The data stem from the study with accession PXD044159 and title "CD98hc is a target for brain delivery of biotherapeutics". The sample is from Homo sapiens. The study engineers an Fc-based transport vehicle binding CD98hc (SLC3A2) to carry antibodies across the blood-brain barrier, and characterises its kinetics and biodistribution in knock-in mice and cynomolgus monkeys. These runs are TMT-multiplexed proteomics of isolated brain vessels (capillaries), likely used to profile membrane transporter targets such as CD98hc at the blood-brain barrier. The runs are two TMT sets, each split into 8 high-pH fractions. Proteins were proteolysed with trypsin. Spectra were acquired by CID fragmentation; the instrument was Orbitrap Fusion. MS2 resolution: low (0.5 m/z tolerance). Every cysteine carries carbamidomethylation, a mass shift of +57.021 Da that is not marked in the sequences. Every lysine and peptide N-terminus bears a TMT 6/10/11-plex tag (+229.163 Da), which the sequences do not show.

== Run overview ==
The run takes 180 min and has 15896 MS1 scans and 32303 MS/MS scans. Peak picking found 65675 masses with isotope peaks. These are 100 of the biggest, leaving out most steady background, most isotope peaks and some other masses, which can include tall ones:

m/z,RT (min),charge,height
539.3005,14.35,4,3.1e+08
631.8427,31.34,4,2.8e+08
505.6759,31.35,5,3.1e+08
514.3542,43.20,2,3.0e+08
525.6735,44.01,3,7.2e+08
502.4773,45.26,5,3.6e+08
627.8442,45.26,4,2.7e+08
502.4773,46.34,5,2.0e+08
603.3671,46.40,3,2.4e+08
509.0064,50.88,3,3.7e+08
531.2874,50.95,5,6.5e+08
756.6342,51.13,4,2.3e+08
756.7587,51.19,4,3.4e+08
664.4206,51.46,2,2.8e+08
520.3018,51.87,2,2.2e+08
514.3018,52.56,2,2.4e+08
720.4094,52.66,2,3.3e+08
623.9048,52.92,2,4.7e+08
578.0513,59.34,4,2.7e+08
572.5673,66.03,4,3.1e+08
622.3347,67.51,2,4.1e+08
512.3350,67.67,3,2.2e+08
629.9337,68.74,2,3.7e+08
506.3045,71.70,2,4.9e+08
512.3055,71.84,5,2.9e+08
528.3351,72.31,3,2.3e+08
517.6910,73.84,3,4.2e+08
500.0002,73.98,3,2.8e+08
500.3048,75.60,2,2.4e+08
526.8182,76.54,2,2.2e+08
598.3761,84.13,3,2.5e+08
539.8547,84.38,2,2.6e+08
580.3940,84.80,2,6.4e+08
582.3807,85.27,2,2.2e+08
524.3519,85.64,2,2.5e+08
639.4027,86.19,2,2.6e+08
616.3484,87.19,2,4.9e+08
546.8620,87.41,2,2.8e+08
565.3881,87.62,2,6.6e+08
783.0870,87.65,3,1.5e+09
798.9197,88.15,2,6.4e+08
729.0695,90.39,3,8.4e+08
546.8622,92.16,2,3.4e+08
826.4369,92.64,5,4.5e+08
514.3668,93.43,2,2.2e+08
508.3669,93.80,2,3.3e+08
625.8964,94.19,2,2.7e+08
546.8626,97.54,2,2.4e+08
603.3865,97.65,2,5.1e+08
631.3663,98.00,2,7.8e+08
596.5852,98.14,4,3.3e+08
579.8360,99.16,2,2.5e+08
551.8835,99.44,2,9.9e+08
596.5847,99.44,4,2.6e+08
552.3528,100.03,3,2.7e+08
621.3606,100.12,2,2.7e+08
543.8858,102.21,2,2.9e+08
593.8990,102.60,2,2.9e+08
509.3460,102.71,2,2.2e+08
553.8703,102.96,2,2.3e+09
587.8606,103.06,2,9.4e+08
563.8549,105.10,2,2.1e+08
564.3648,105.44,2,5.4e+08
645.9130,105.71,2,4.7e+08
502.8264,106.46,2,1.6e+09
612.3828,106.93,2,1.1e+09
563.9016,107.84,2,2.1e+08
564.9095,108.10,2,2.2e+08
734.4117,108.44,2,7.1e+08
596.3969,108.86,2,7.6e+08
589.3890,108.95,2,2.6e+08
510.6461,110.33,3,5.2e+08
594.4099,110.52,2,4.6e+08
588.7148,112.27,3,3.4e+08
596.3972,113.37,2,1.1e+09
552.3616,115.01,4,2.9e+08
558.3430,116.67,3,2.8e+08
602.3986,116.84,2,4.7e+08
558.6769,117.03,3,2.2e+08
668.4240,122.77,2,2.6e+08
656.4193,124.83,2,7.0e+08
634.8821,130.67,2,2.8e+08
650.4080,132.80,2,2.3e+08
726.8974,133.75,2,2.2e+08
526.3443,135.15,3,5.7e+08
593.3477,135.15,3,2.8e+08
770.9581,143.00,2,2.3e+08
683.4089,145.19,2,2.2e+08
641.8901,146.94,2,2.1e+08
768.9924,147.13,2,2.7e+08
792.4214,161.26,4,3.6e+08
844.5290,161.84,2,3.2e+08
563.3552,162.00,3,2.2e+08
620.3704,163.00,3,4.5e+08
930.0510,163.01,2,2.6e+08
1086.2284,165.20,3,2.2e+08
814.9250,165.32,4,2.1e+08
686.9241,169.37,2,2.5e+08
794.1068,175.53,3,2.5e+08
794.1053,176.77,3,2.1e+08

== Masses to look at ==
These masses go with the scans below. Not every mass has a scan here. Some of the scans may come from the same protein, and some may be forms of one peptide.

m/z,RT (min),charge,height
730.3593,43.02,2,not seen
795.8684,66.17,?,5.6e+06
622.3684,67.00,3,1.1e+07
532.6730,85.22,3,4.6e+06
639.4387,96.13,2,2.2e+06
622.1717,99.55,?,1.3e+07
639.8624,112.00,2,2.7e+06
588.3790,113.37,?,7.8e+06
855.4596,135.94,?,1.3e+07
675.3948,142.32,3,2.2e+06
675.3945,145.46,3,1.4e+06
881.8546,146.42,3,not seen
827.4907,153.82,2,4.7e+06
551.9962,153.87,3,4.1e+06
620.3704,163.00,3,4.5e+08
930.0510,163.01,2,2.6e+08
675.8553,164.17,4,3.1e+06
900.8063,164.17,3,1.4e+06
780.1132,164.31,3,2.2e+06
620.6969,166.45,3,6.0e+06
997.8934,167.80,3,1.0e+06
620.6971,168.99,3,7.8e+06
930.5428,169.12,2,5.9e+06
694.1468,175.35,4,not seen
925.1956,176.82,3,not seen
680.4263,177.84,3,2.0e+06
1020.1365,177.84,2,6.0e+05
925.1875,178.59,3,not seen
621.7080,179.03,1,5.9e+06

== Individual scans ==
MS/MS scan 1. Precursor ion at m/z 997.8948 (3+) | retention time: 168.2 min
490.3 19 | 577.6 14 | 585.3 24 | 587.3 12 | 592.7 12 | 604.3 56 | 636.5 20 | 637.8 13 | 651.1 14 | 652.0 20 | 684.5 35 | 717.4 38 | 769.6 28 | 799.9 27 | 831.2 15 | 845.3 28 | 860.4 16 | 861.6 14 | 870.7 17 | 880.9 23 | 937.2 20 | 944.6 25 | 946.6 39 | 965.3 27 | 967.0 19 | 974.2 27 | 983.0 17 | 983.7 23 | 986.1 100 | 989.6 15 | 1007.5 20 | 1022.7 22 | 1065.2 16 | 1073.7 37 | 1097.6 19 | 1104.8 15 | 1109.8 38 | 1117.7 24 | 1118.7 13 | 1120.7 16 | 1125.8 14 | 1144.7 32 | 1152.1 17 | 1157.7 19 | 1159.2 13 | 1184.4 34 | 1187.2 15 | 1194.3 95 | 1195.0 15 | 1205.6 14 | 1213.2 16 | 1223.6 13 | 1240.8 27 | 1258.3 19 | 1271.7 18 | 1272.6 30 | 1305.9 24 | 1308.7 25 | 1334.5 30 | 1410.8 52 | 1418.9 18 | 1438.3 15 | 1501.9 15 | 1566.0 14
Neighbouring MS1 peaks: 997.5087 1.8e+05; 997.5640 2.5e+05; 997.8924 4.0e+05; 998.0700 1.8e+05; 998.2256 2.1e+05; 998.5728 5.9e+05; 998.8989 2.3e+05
Potential peptides:
1. GQIQITINGFSISNGLATTQINNK with an M+1 precursor (0.85)
2. none of these (0.15)
Assigned peaks: 490.3: y2; 604.3: y3; 717.4: y4; 946.6: y6; 769.6: b5; 870.7: b6; 983.7: b7; 1097.6: b8; 1501.9: b12; 880.9: b15 2+; 937.2: b16 2+; 1073.7: b19 2+; 1194.3: b21 2+; 1308.7: b23 2+; 587.3: y3-NH3; 1271.7: y10-NH3; 845.3: y5 or y14 2+

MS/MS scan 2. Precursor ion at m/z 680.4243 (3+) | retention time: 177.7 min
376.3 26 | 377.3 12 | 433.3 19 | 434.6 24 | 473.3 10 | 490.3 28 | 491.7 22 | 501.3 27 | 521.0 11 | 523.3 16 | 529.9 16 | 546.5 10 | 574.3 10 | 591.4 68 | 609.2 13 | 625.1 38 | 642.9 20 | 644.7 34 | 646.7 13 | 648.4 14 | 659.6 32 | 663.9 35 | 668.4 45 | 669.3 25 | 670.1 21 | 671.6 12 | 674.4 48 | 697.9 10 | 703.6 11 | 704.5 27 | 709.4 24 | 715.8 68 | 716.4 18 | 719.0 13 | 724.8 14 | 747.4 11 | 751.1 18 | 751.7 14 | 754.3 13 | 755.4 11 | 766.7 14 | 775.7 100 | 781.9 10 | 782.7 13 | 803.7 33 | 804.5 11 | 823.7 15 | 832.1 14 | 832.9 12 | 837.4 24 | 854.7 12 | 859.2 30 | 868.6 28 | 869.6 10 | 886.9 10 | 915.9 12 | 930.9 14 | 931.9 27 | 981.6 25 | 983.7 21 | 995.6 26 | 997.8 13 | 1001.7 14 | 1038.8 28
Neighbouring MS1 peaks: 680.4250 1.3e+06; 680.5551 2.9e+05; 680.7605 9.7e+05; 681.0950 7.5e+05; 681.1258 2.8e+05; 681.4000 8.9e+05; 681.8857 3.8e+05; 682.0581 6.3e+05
Potential peptides:
1. VQVAQILGPLSITNK (0.99)
Assigned peaks: 376.3: y1; 490.3: y2; 591.4: y3; 704.5: y4; 1001.7: y7; 501.3: y7 2+; 529.9: y8 2+; 642.9: y10 2+; 868.6: b6; 981.6: b7; 1038.8: b8; 625.1: b10 2+; 668.4: b11 2+; 775.7: b13 2+; 473.3: y2-NH3; 659.6: b11-H2O 2+; 674.4: parent-H2O 3+; 869.6: b6 isotope

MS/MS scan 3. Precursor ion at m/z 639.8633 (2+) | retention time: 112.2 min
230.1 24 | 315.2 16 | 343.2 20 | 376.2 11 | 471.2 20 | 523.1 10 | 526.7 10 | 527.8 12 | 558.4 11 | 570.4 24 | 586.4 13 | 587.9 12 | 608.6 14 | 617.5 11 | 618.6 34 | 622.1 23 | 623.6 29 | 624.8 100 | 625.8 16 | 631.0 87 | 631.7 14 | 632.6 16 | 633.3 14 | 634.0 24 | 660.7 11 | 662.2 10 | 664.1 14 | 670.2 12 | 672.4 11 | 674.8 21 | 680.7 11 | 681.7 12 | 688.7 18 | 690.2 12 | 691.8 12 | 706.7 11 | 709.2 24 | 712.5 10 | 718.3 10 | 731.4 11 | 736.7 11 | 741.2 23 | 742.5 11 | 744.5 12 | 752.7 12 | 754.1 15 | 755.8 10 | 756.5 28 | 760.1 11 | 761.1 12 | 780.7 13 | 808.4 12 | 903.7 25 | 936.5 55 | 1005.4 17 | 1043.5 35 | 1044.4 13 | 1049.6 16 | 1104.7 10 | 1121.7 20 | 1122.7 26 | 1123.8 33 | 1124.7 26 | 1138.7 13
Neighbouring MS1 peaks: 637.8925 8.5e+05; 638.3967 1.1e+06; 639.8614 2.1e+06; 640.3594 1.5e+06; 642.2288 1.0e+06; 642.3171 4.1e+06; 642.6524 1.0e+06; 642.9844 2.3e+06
Potential peptides:
1. IQVWFSNR (0.99)
Assigned peaks: 376.2: y3; 523.1: y4; 709.2: y5; 808.4: y6; 936.5: y7; 343.2: b1; 471.2: b2; 570.4: b3; 756.5: b4; 903.7: b5; 1104.7: b7; 315.2: a1; 631.0: parent-H2O 2+

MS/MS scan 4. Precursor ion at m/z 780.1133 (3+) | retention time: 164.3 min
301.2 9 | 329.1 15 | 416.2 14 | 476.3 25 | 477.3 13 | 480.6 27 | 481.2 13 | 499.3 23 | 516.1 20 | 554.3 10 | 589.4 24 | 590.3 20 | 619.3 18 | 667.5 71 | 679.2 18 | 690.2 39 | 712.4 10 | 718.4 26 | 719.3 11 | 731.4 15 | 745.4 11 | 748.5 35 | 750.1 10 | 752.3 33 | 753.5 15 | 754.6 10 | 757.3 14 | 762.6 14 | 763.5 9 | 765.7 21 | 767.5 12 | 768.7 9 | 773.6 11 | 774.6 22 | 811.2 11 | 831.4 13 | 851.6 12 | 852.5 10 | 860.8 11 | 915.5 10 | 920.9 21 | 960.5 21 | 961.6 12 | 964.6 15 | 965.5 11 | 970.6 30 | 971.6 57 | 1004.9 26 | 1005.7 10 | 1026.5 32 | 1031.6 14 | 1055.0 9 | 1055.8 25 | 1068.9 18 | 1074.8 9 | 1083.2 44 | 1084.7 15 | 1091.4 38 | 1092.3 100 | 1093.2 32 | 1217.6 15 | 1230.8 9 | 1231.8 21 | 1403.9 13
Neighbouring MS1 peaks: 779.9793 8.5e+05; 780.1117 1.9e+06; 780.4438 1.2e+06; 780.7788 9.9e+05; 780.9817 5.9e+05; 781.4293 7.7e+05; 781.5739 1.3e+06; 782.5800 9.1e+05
Potential peptides:
1. TCQVLEALNVLVNRPNIR (0.90)
Assigned peaks: 499.3: y4; 690.2: y12 2+; 811.2: y14 2+; 860.8: y15 2+; 1004.9: y17 2+; 619.3: b3; 718.4: b4; 831.4: b5; 960.5: b6; 1031.6: b7; 920.9: b14 2+; 1026.5: b16 2+; 964.6: y8-NH3; 851.6: y7-NH3 or y15-H2O 2+; 719.3: b4 isotope; 961.6: b6 isotope; 965.5: y8-NH3 isotope

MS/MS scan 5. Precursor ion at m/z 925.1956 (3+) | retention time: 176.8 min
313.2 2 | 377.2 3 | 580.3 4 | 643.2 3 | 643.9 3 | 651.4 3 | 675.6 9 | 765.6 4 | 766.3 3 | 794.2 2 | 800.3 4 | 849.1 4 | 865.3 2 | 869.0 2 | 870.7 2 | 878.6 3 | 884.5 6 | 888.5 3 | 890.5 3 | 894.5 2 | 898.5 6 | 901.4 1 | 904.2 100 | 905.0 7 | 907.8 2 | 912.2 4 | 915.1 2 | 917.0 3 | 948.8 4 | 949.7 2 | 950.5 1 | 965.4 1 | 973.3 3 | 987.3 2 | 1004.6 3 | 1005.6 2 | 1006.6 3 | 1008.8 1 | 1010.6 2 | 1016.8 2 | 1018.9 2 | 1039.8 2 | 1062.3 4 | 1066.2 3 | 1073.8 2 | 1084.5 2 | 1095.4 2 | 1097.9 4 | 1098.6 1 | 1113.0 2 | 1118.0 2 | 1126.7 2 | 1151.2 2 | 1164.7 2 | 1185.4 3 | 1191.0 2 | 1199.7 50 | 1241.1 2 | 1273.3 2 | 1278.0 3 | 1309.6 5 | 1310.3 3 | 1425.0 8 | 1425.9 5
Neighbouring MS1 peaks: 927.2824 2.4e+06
Potential peptides:
1. M[Oxidation]PPPLPTRVDFSLAGALNAGFK (0.90)
Assigned peaks: 580.3: y3; 651.4: y4; 765.6: y5; 1006.6: y8; 1425.0: y12; 377.2: b1; 675.6: b10 2+; 849.1: b13 2+; 884.5: b14 2+; 1062.3: b18 2+; 904.2: b15-H2O 2+; 1199.7: b21 2+ or y21 2+; 1425.9: y12 isotope

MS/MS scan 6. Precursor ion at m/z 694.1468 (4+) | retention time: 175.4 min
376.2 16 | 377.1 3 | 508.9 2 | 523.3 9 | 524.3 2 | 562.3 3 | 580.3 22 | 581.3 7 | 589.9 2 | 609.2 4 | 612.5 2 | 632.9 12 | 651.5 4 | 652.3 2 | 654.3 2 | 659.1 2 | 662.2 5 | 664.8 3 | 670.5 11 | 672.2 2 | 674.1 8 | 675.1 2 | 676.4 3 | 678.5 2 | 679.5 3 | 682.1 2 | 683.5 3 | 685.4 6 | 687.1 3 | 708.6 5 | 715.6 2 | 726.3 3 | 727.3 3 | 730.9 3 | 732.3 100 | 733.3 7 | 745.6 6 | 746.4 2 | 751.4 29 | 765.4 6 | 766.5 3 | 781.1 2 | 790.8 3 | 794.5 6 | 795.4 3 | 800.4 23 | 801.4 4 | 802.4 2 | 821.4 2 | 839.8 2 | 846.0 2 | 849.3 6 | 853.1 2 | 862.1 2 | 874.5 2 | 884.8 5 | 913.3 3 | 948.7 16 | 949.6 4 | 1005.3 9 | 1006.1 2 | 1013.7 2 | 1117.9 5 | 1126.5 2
Same neutral mass as scan 5, at another charge. Shared peaks include scan 5's y3, y4 and y5.
Potential peptides:
1. M[Oxidation]PPPLPTRVDFSLAGALNAGFK (0.90)
Assigned peaks: 376.2: y1; 523.3: y2; 580.3: y3; 651.5: y4; 765.4: y5; 632.9: y16 3+; 1005.3: b17 2+; 732.3: b19 3+; 562.3: y3-H2O; 948.7: y16 2+ or b16 2+; 524.3: y2 isotope; 581.3: y3 isotope; 766.5: y5 isotope

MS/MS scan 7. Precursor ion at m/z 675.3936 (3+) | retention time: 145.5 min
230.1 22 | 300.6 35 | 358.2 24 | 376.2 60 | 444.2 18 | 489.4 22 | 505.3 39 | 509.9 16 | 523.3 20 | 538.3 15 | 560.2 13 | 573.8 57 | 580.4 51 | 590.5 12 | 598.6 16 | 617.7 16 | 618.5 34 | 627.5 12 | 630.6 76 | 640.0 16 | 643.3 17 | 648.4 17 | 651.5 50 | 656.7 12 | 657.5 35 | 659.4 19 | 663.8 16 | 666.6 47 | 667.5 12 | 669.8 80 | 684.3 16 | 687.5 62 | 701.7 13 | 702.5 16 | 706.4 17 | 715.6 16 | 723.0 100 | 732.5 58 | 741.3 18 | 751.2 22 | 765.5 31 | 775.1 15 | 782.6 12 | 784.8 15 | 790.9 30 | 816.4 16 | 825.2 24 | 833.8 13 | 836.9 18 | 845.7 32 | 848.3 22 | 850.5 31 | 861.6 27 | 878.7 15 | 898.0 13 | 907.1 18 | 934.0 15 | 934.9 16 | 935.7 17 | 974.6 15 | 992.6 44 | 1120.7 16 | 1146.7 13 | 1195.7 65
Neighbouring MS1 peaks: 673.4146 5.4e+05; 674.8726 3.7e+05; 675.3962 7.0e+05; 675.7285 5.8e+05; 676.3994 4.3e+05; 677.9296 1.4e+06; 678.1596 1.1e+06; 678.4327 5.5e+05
Relative to scan 6, the neutral mass is about 749.40 Da lighter. The peaks in common include that scan's y1, y2, y3, y4 and y5. Shifted by that mass, divided by the ion's charge: scan 6's b17 2+ to 630.6 (b10 2+ here).
Potential peptides:
1. RVDFSLAGALNAGFK (0.99)
Assigned peaks: 376.2: y1; 523.3: y2; 580.4: y3; 651.5: y4; 765.5: y5; 878.7: y6; 300.6: b3 2+; 509.9: b7 2+; 538.3: b8 2+; 1146.7: b9; 573.8: b9 2+; 630.6: b10 2+; 687.5: b11 2+; 723.0: b12 2+; 825.2: b14 2+; 505.3: y2-H2O; 861.6: y6-NH3; 358.2: a1 or y1-H2O; 669.8: parent-H2O 3+

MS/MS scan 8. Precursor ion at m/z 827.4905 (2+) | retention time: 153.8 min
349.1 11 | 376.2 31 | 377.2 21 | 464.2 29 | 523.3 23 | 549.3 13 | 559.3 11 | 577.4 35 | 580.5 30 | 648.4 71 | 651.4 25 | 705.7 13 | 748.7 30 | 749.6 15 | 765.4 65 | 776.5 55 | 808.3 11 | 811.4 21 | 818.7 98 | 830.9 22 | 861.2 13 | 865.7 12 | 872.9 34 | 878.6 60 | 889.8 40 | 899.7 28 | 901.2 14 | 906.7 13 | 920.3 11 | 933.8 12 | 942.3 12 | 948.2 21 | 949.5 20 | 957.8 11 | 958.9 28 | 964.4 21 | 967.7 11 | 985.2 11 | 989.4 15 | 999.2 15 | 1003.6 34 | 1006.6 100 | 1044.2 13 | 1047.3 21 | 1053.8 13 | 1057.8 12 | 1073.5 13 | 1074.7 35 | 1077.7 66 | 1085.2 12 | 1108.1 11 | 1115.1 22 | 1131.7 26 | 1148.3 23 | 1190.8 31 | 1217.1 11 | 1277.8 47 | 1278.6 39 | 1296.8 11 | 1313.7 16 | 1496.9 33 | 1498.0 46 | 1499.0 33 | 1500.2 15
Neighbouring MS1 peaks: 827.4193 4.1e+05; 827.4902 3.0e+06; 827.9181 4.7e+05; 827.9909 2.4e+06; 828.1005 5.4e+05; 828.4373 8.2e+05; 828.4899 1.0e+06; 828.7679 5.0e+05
Relative to scan 7, this peptide measures about 370.19 Da lighter. Recurring here: scan 7's y1, y2, y3, y4, y5 and y6. Moved by the same mass: that scan's b9 to 776.5 (b6 here).
Potential peptides:
1. FSLAGALNAGFK (0.99)
Assigned peaks: 376.2: y1; 523.3: y2; 580.5: y3; 651.4: y4; 765.4: y5; 878.6: y6; 949.5: y7; 1006.6: y8; 1077.7: y9; 1190.8: y10; 1277.8: y11; 464.2: b2; 577.4: b3; 648.4: b4; 776.5: b6; 1003.6: b8; 1074.7: b9; 1131.7: b10; 559.3: b3-H2O; 549.3: a3; 818.7: parent-H2O 2+

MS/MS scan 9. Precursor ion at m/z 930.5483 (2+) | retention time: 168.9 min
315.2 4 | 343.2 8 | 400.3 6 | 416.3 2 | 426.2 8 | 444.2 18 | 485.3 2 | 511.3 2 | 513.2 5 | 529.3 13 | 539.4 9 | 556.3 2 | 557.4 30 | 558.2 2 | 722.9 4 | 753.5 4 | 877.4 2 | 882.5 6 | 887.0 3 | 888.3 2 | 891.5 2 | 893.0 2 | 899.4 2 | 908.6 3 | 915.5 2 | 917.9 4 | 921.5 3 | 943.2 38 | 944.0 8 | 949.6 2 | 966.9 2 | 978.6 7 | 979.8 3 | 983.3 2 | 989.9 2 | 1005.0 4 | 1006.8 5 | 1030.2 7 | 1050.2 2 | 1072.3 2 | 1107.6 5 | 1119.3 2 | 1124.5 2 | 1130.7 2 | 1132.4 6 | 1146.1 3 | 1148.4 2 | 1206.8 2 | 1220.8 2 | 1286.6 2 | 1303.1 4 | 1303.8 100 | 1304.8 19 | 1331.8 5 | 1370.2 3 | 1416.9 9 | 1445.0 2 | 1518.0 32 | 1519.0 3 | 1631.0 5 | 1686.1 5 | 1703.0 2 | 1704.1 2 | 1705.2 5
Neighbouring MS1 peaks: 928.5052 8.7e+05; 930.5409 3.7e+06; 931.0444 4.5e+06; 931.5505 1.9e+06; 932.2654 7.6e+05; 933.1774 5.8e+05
Potential peptides:
1. ITIPVQ[Deamidated]TFSNLQIR (0.90)
Assigned peaks: 529.3: y4; 877.4: y7; 978.6: y8; 1107.6: y9; 1206.8: y10; 1303.8: y11; 1416.9: y12; 1518.0: y13; 343.2: b1; 444.2: b2; 557.4: b3; 753.5: b5; 882.5: b6; 1130.7: b8; 1331.8: b10; 1445.0: b11; 1686.1: b13; 511.3: y4-H2O; 426.2: b2-H2O; 539.4: b3-H2O; 315.2: a1; 558.2: b3 isotope; 979.8: y8 isotope; 1304.8: y11 isotope; 1519.0: y13 isotope

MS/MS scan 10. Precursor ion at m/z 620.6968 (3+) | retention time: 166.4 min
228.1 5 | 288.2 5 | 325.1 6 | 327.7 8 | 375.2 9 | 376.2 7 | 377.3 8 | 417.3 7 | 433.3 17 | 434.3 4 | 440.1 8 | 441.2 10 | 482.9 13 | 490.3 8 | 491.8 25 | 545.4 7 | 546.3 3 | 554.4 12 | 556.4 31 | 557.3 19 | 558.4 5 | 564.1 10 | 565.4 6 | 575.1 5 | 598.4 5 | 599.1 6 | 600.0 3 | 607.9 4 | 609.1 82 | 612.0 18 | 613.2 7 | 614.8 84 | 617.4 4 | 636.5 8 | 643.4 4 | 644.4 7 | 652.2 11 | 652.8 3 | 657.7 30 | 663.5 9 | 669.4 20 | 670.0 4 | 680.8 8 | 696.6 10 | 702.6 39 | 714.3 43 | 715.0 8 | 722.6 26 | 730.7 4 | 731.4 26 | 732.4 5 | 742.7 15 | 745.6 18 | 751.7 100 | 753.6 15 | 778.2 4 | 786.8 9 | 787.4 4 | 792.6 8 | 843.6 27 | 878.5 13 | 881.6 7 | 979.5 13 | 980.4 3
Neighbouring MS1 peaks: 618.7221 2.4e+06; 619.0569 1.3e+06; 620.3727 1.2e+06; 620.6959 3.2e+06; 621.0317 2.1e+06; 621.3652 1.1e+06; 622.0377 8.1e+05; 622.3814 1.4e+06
Potential peptides:
1. ITIPVQTFSNLQ[Deamidated]IR (0.95)
Assigned peaks: 288.2: y2; 417.3: y3; 644.4: y5; 731.4: y6; 878.5: y7; 979.5: y8; 490.3: y8 2+; 554.4: y9 2+; 327.7: b4 2+; 753.6: b5; 881.6: b6; 491.8: b7 2+; 565.4: b8 2+; 609.1: b9 2+; 722.6: b11 2+; 843.6: b13 2+; 636.5: b4-H2O; 482.9: b7-H2O 2+; 556.4: b8-H2O 2+; 614.8: parent-H2O 3+; 732.4: y6 isotope; 980.4: y8 isotope

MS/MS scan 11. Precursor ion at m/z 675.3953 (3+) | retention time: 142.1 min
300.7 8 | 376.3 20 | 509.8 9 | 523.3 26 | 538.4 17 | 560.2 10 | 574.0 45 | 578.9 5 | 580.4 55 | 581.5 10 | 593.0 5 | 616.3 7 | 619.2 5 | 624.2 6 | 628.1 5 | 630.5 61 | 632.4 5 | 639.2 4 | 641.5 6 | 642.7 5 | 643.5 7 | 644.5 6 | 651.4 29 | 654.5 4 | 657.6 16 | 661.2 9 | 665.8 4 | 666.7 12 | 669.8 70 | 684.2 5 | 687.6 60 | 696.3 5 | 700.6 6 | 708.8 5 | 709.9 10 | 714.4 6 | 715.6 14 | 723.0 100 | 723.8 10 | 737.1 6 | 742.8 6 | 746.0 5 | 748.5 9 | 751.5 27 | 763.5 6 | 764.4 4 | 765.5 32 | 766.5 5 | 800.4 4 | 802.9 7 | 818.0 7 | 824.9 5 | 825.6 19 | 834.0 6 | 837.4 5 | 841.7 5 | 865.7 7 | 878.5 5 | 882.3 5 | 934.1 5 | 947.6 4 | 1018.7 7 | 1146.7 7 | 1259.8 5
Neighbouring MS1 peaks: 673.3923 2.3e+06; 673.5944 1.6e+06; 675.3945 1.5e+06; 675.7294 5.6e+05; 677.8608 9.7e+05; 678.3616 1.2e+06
The same precursor as scan 7, but 3 min earlier. Recurring here: that scan's b11 2+, b12 2+, y1, y2, y3, y4, y5 and y6.
Potential peptides:
1. RVDFSLAGALNAGFK (0.99)
Assigned peaks: 376.3: y1; 523.3: y2; 580.4: y3; 651.4: y4; 765.5: y5; 878.5: y6; 300.7: b3 2+; 947.6: b6; 1018.7: b7; 509.8: b7 2+; 538.4: b8 2+; 1146.7: b9; 574.0: b9 2+; 630.5: b10 2+; 687.6: b11 2+; 723.0: b12 2+; 751.5: b13 2+; 748.5: y5-NH3; 669.8: parent-H2O 3+; 581.5: y3 isotope; 766.5: y5 isotope

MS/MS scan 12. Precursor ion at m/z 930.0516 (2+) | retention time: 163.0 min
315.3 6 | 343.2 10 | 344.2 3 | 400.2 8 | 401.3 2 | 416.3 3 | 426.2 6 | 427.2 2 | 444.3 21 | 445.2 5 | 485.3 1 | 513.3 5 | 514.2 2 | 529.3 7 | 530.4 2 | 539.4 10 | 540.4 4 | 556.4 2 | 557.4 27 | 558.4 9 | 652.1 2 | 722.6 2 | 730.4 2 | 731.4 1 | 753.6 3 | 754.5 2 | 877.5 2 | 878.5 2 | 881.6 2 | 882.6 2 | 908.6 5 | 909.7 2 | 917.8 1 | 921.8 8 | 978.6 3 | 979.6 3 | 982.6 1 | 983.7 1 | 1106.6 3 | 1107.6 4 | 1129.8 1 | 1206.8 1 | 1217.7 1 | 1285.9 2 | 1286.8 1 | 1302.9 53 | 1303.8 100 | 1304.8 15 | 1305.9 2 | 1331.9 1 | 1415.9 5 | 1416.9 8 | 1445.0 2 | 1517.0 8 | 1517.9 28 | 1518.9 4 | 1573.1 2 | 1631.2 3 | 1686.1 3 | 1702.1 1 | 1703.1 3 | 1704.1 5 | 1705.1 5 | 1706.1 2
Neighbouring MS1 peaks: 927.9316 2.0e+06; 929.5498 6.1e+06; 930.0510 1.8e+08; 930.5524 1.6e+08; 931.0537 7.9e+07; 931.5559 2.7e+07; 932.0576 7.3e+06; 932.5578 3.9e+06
Against scan 9, the neutral mass is about 0.99 Da lighter. Recurring here: scan 9's b1, b2, b3, b5, y7 and y8.
Potential peptides:
1. ITIPVQTFSNLQIR (0.99)
Assigned peaks: 730.4: y6; 877.5: y7; 978.6: y8; 1106.6: y9; 1302.9: y11; 1517.0: y13; 343.2: b1; 444.3: b2; 557.4: b3; 753.6: b5; 881.6: b6; 982.6: b7; 1129.8: b8; 1285.9: y11-NH3; 426.2: b2-H2O; 539.4: b3-H2O; 315.3: a1; 427.2: b2-H2O isotope; 445.2: b2 isotope; 540.4: b3-H2O isotope; 558.4: b3 isotope; 754.5: b5 isotope; 1286.8: y11-NH3 isotope

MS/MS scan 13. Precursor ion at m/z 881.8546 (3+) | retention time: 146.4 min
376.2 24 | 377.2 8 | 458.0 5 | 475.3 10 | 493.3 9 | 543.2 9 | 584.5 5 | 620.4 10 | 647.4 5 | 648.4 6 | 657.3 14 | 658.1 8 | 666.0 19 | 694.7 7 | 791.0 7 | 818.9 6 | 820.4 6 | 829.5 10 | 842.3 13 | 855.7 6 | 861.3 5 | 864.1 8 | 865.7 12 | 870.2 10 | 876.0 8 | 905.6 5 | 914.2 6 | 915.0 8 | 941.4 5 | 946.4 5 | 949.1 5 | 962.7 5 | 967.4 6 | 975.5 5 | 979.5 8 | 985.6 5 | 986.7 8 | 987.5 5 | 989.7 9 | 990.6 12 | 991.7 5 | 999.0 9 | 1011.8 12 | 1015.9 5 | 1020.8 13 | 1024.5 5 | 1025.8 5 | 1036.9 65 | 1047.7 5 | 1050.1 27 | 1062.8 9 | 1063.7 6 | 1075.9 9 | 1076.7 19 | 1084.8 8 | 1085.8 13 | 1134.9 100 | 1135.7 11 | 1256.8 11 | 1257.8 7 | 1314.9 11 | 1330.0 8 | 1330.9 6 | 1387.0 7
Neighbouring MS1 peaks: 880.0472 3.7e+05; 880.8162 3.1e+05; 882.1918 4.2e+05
Potential peptides:
1. LSGTVGVAAVTAGPGLTN[Deamidated]TVTAVK (0.55)
2. LSGTVGVAAVTAGPGLTNTVTAVK with an M+1 precursor (0.20)
3. none of these (0.25)
Deamidation and a 13C precursor both add about 1 Da.
Assigned peaks for the leading candidate: 376.2: y1; 475.3: y2; 647.4: y4; 666.0: y11 2+; 865.7: y16 2+; 985.6: b9; 493.3: b9 2+; 1256.8: b12; 657.3: b13 2+; 791.0: b16 2+; 999.0: b20 2+; 1134.9: b23 2+; 829.5: y6-H2O; 648.4: b13-H2O 2+; 1084.8: b10 or b22 2+; 876.0: parent-H2O 3+; 377.2: y1 isotope; 1257.8: b12 isotope

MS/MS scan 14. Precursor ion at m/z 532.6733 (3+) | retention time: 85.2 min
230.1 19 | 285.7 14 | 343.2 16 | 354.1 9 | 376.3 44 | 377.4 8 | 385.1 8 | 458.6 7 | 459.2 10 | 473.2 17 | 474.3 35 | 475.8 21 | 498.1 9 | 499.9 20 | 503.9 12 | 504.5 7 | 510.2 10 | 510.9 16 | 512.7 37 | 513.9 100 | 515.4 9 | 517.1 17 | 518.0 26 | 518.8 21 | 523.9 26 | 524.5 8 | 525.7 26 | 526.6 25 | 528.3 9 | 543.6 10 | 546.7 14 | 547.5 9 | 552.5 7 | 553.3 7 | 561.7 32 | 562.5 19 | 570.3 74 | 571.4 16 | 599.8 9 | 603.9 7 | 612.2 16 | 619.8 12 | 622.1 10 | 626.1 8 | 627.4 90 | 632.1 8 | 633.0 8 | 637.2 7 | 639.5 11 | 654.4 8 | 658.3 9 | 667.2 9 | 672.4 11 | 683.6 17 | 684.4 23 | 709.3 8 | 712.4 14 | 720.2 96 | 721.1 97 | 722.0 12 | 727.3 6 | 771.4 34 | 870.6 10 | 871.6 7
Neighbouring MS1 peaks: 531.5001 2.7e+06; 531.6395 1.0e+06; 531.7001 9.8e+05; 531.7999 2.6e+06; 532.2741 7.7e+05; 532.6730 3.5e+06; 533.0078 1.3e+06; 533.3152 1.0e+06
Potential peptides:
1. IMPTVVRPPK (0.99)
Assigned peaks: 376.3: y1; 473.2: y2; 570.3: y3; 285.7: y3 2+; 561.7: y8 2+; 627.4: y9 2+; 343.2: b1; 474.3: b2; 672.4: b4; 771.4: b5; 870.6: b6; 654.4: b4-H2O; 871.6: b6 isotope

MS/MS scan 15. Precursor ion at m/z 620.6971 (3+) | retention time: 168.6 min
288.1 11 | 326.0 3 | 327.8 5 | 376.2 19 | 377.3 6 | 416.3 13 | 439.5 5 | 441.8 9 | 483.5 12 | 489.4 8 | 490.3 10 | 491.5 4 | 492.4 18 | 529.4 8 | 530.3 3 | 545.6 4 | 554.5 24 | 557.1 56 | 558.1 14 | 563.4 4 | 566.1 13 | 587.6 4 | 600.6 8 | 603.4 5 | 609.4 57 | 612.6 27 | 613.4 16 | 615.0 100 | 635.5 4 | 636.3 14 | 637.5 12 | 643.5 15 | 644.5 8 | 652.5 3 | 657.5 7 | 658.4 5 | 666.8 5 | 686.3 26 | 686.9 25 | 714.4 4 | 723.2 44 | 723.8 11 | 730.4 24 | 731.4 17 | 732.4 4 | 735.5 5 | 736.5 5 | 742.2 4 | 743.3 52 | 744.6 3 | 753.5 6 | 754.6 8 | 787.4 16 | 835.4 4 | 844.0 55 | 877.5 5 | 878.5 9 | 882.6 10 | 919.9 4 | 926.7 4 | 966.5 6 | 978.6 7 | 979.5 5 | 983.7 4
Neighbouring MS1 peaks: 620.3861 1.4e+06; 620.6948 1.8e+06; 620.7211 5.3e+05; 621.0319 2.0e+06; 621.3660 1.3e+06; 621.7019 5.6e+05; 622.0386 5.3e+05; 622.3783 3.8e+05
Same precursor as scan 10, but 2 min later. A modification may sit on another residue here, which would move the fragments between the two sites. Shared peaks include scan 10's b5, b9 2+, b13 2+, y2 and y9 2+.
Potential peptides:
1. ITIPVQ[Deamidated]TFSNLQIR (0.98)
Assigned peaks: 288.1: y2; 416.3: y3; 643.5: y5; 730.4: y6; 877.5: y7; 978.6: y8; 554.5: y9 2+; 652.5: y11 2+; 753.5: b5; 882.6: b6; 983.7: b7; 492.4: b7 2+; 566.1: b8 2+; 609.4: b9 2+; 723.2: b11 2+; 787.4: b12 2+; 844.0: b13 2+; 636.3: b4-H2O; 735.5: b5-H2O; 483.5: b7-H2O 2+; 529.4: y4 or a3; 557.1: b8-H2O 2+ or b3; 615.0: parent-H2O 3+; 644.5: y5 isotope; 979.5: y8 isotope

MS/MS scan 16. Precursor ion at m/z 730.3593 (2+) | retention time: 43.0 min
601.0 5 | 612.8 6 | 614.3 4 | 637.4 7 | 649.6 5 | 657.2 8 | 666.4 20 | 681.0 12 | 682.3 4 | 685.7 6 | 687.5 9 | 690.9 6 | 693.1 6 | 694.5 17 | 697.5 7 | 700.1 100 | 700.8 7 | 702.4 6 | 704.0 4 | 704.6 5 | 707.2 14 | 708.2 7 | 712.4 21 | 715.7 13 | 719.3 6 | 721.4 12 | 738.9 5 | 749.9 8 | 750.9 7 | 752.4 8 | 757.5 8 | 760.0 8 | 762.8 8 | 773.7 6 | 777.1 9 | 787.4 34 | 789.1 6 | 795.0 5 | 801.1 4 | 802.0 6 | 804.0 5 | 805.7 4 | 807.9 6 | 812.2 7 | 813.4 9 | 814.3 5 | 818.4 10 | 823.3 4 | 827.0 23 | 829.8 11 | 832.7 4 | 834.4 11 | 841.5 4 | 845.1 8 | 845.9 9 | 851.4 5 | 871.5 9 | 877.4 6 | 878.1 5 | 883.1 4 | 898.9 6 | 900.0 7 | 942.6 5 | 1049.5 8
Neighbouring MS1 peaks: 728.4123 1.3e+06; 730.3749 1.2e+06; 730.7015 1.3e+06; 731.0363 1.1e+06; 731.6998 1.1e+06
Potential peptides: unidentified

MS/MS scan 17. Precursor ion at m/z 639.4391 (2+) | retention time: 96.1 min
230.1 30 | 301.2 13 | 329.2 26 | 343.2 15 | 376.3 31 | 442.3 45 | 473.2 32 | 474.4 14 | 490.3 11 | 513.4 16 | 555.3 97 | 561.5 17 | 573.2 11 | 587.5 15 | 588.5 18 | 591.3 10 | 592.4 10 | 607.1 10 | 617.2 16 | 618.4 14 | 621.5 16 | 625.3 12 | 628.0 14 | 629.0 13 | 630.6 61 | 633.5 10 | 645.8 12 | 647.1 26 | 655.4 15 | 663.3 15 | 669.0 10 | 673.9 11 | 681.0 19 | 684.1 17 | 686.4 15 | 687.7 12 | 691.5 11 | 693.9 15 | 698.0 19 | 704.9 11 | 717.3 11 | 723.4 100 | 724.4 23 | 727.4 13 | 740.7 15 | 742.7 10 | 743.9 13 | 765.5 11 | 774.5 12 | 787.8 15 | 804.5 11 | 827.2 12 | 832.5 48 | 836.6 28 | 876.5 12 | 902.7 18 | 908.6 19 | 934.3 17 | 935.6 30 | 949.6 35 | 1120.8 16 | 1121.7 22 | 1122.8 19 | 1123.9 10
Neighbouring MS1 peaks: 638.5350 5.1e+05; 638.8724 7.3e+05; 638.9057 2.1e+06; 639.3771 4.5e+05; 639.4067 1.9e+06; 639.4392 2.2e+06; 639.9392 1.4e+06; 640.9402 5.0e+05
Potential peptides:
1. VLLPLHK (0.90)
Assigned peaks: 376.3: y1; 513.4: y2; 723.4: y4; 836.6: y5; 949.6: y6; 329.2: b1; 442.3: b2; 555.3: b3; 765.5: b5; 902.7: b6; 301.2: a1; 630.6: parent-H2O 2+; 724.4: y4 isotope

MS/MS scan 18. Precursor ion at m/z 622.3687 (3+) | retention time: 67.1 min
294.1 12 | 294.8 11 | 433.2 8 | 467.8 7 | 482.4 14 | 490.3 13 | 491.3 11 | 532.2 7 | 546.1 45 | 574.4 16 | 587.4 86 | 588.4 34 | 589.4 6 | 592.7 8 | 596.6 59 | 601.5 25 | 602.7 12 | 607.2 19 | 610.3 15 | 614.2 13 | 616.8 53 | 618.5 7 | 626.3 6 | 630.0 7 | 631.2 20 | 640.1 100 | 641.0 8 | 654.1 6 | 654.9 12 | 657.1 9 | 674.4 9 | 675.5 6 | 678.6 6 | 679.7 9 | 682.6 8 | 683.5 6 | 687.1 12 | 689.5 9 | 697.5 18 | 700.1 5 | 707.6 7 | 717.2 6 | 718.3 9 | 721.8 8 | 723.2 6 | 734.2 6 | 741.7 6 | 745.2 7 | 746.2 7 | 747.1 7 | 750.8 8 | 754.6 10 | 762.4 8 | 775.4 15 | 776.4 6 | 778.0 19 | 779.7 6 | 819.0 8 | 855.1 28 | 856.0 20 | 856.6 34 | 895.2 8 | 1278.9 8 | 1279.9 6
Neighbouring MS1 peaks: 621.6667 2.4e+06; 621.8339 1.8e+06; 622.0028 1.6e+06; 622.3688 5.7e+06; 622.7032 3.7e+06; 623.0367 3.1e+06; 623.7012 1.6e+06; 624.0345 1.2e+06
Potential peptides:
1. KMPFQTSPGGK (0.99)
Assigned peaks: 433.2: y2; 490.3: y3; 674.4: y5; 775.4: y6; 574.4: y9 2+; 718.3: b2; 546.1: b5 2+; 596.6: b6 2+; 745.2: b10 2+; 294.1: y4 2+ or b1 2+; 587.4: y4 or b1; 640.1: y10 2+ or b7 2+; 616.8: parent-H2O 3+; 776.4: y6 isotope

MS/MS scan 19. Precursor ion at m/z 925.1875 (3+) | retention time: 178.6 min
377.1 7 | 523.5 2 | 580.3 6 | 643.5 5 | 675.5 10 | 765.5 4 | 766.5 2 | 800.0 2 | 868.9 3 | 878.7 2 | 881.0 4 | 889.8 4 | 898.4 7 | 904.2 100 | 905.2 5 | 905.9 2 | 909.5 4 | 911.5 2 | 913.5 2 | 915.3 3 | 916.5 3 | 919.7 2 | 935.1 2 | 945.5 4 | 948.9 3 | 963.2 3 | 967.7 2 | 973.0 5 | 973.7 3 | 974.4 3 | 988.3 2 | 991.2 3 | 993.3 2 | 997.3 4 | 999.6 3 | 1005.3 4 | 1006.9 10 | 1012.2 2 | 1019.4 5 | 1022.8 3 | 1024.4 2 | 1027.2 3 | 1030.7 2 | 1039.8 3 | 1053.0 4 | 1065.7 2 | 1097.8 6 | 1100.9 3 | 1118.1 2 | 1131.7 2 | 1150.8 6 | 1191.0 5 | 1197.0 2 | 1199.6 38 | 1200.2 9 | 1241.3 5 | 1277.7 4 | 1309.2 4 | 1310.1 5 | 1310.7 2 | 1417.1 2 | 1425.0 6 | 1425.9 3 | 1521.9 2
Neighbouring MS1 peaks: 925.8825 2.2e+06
Same neutral mass as scan 6, at another charge, but 3 min later. The peaks in common include scan 6's b17 2+, y2 and y5.
Potential peptides:
1. M[Oxidation]PPPLPTRVDFSLAGALNAGFK (0.99)
Assigned peaks: 523.5: y2; 765.5: y5; 1006.9: y8; 1425.0: y12; 898.4: y15 2+; 997.3: y17 2+; 1150.8: y20 2+; 1199.6: y21 2+; 675.5: b10 2+; 1005.3: b17 2+; 1097.8: b19 2+; 904.2: b15-H2O 2+; 766.5: y5 isotope; 1425.9: y12 isotope

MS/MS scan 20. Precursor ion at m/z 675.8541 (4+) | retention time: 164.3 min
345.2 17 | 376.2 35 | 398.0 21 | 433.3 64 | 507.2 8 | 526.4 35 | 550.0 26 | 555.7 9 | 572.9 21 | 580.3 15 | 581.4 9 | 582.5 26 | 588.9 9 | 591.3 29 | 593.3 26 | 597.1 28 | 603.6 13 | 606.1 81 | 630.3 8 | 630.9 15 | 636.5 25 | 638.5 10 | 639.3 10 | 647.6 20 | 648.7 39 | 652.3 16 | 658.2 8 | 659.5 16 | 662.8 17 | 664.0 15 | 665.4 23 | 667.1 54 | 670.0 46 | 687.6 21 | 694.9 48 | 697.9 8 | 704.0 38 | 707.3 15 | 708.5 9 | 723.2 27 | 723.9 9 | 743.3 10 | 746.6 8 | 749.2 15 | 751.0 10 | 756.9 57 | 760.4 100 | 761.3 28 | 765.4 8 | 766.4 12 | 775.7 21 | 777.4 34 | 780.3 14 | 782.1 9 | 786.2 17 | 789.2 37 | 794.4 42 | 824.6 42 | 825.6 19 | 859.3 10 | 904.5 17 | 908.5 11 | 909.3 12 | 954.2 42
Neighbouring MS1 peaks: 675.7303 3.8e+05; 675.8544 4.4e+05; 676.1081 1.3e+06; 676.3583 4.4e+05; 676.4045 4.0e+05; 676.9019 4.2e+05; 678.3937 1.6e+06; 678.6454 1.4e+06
Potential peptides:
1. DPHVAMQALTLLGACVSNCGK (0.99)
Assigned peaks: 376.2: y1; 433.3: y2; 593.3: y3; 707.3: y4; 794.4: y5; 345.2: b1; 597.1: b9 2+; 647.6: b10 2+; 704.0: b11 2+; 760.4: b12 2+; 789.2: b13 2+; 824.6: b14 2+; 904.5: b15 2+; 954.2: b16 2+

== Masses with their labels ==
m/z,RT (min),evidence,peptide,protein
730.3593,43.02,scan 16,unassigned,-
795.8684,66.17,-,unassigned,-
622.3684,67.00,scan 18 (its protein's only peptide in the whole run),KMPFQTSPGGK,MECP2 (rests on one peptide)
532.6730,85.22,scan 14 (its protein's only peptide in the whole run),IMPTVVRPPK,ATP13A3 (rests on one peptide)
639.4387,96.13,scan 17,VLLPLHK,PPP2R5D (or a close relative)
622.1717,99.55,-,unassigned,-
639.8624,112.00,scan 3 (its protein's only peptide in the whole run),IQVWFSNR,PAX6 (rests on one peptide)
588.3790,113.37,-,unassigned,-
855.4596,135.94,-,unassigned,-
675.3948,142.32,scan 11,RVDFSLAGALNAGFK,GFAP
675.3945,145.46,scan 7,RVDFSLAGALNAGFK,GFAP
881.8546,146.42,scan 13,LSGTVGVAAVTAGPGLTN[Deamidated]TVTAVK (uncertain),"ILVBL, if the peptide is right"
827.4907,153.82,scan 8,FSLAGALNAGFK,GFAP
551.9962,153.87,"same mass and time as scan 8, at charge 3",FSLAGALNAGFK,GFAP
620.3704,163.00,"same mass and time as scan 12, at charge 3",ITIPVQTFSNLQIR,GFAP
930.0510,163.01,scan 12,ITIPVQTFSNLQIR,GFAP
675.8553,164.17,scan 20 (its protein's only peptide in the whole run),DPHVAMQALTLLGACVSNCGK,STAM (rests on one peptide)
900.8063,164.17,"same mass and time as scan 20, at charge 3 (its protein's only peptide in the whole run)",DPHVAMQALTLLGACVSNCGK,STAM (rests on one peptide)
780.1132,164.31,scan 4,TCQVLEALNVLVNRPNIR,UBE2L6
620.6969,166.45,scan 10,ITIPVQTFSNLQ[Deamidated]IR,GFAP
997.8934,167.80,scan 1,GQIQITINGFSISNGLATTQINNK with an M+1 precursor,OGT
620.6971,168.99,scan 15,ITIPVQ[Deamidated]TFSNLQIR,GFAP
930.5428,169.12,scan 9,ITIPVQ[Deamidated]TFSNLQIR,GFAP
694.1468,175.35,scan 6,M[Oxidation]PPPLPTRVDFSLAGALNAGFK,GFAP
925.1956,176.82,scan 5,M[Oxidation]PPPLPTRVDFSLAGALNAGFK,GFAP
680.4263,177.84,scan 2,VQVAQILGPLSITNK,UBAC2
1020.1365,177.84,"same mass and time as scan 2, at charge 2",VQVAQILGPLSITNK,UBAC2
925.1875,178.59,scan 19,M[Oxidation]PPPLPTRVDFSLAGALNAGFK,GFAP
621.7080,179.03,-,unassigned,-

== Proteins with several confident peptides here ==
- Scans 5, 6, 7, 8, 9, 10, 11, 12, 15 and 19: 4 peptides of Glial fibrillary acidic protein (GFAP, P14136). These scans cover residues 42-63 and 377-390 of its 432 residues.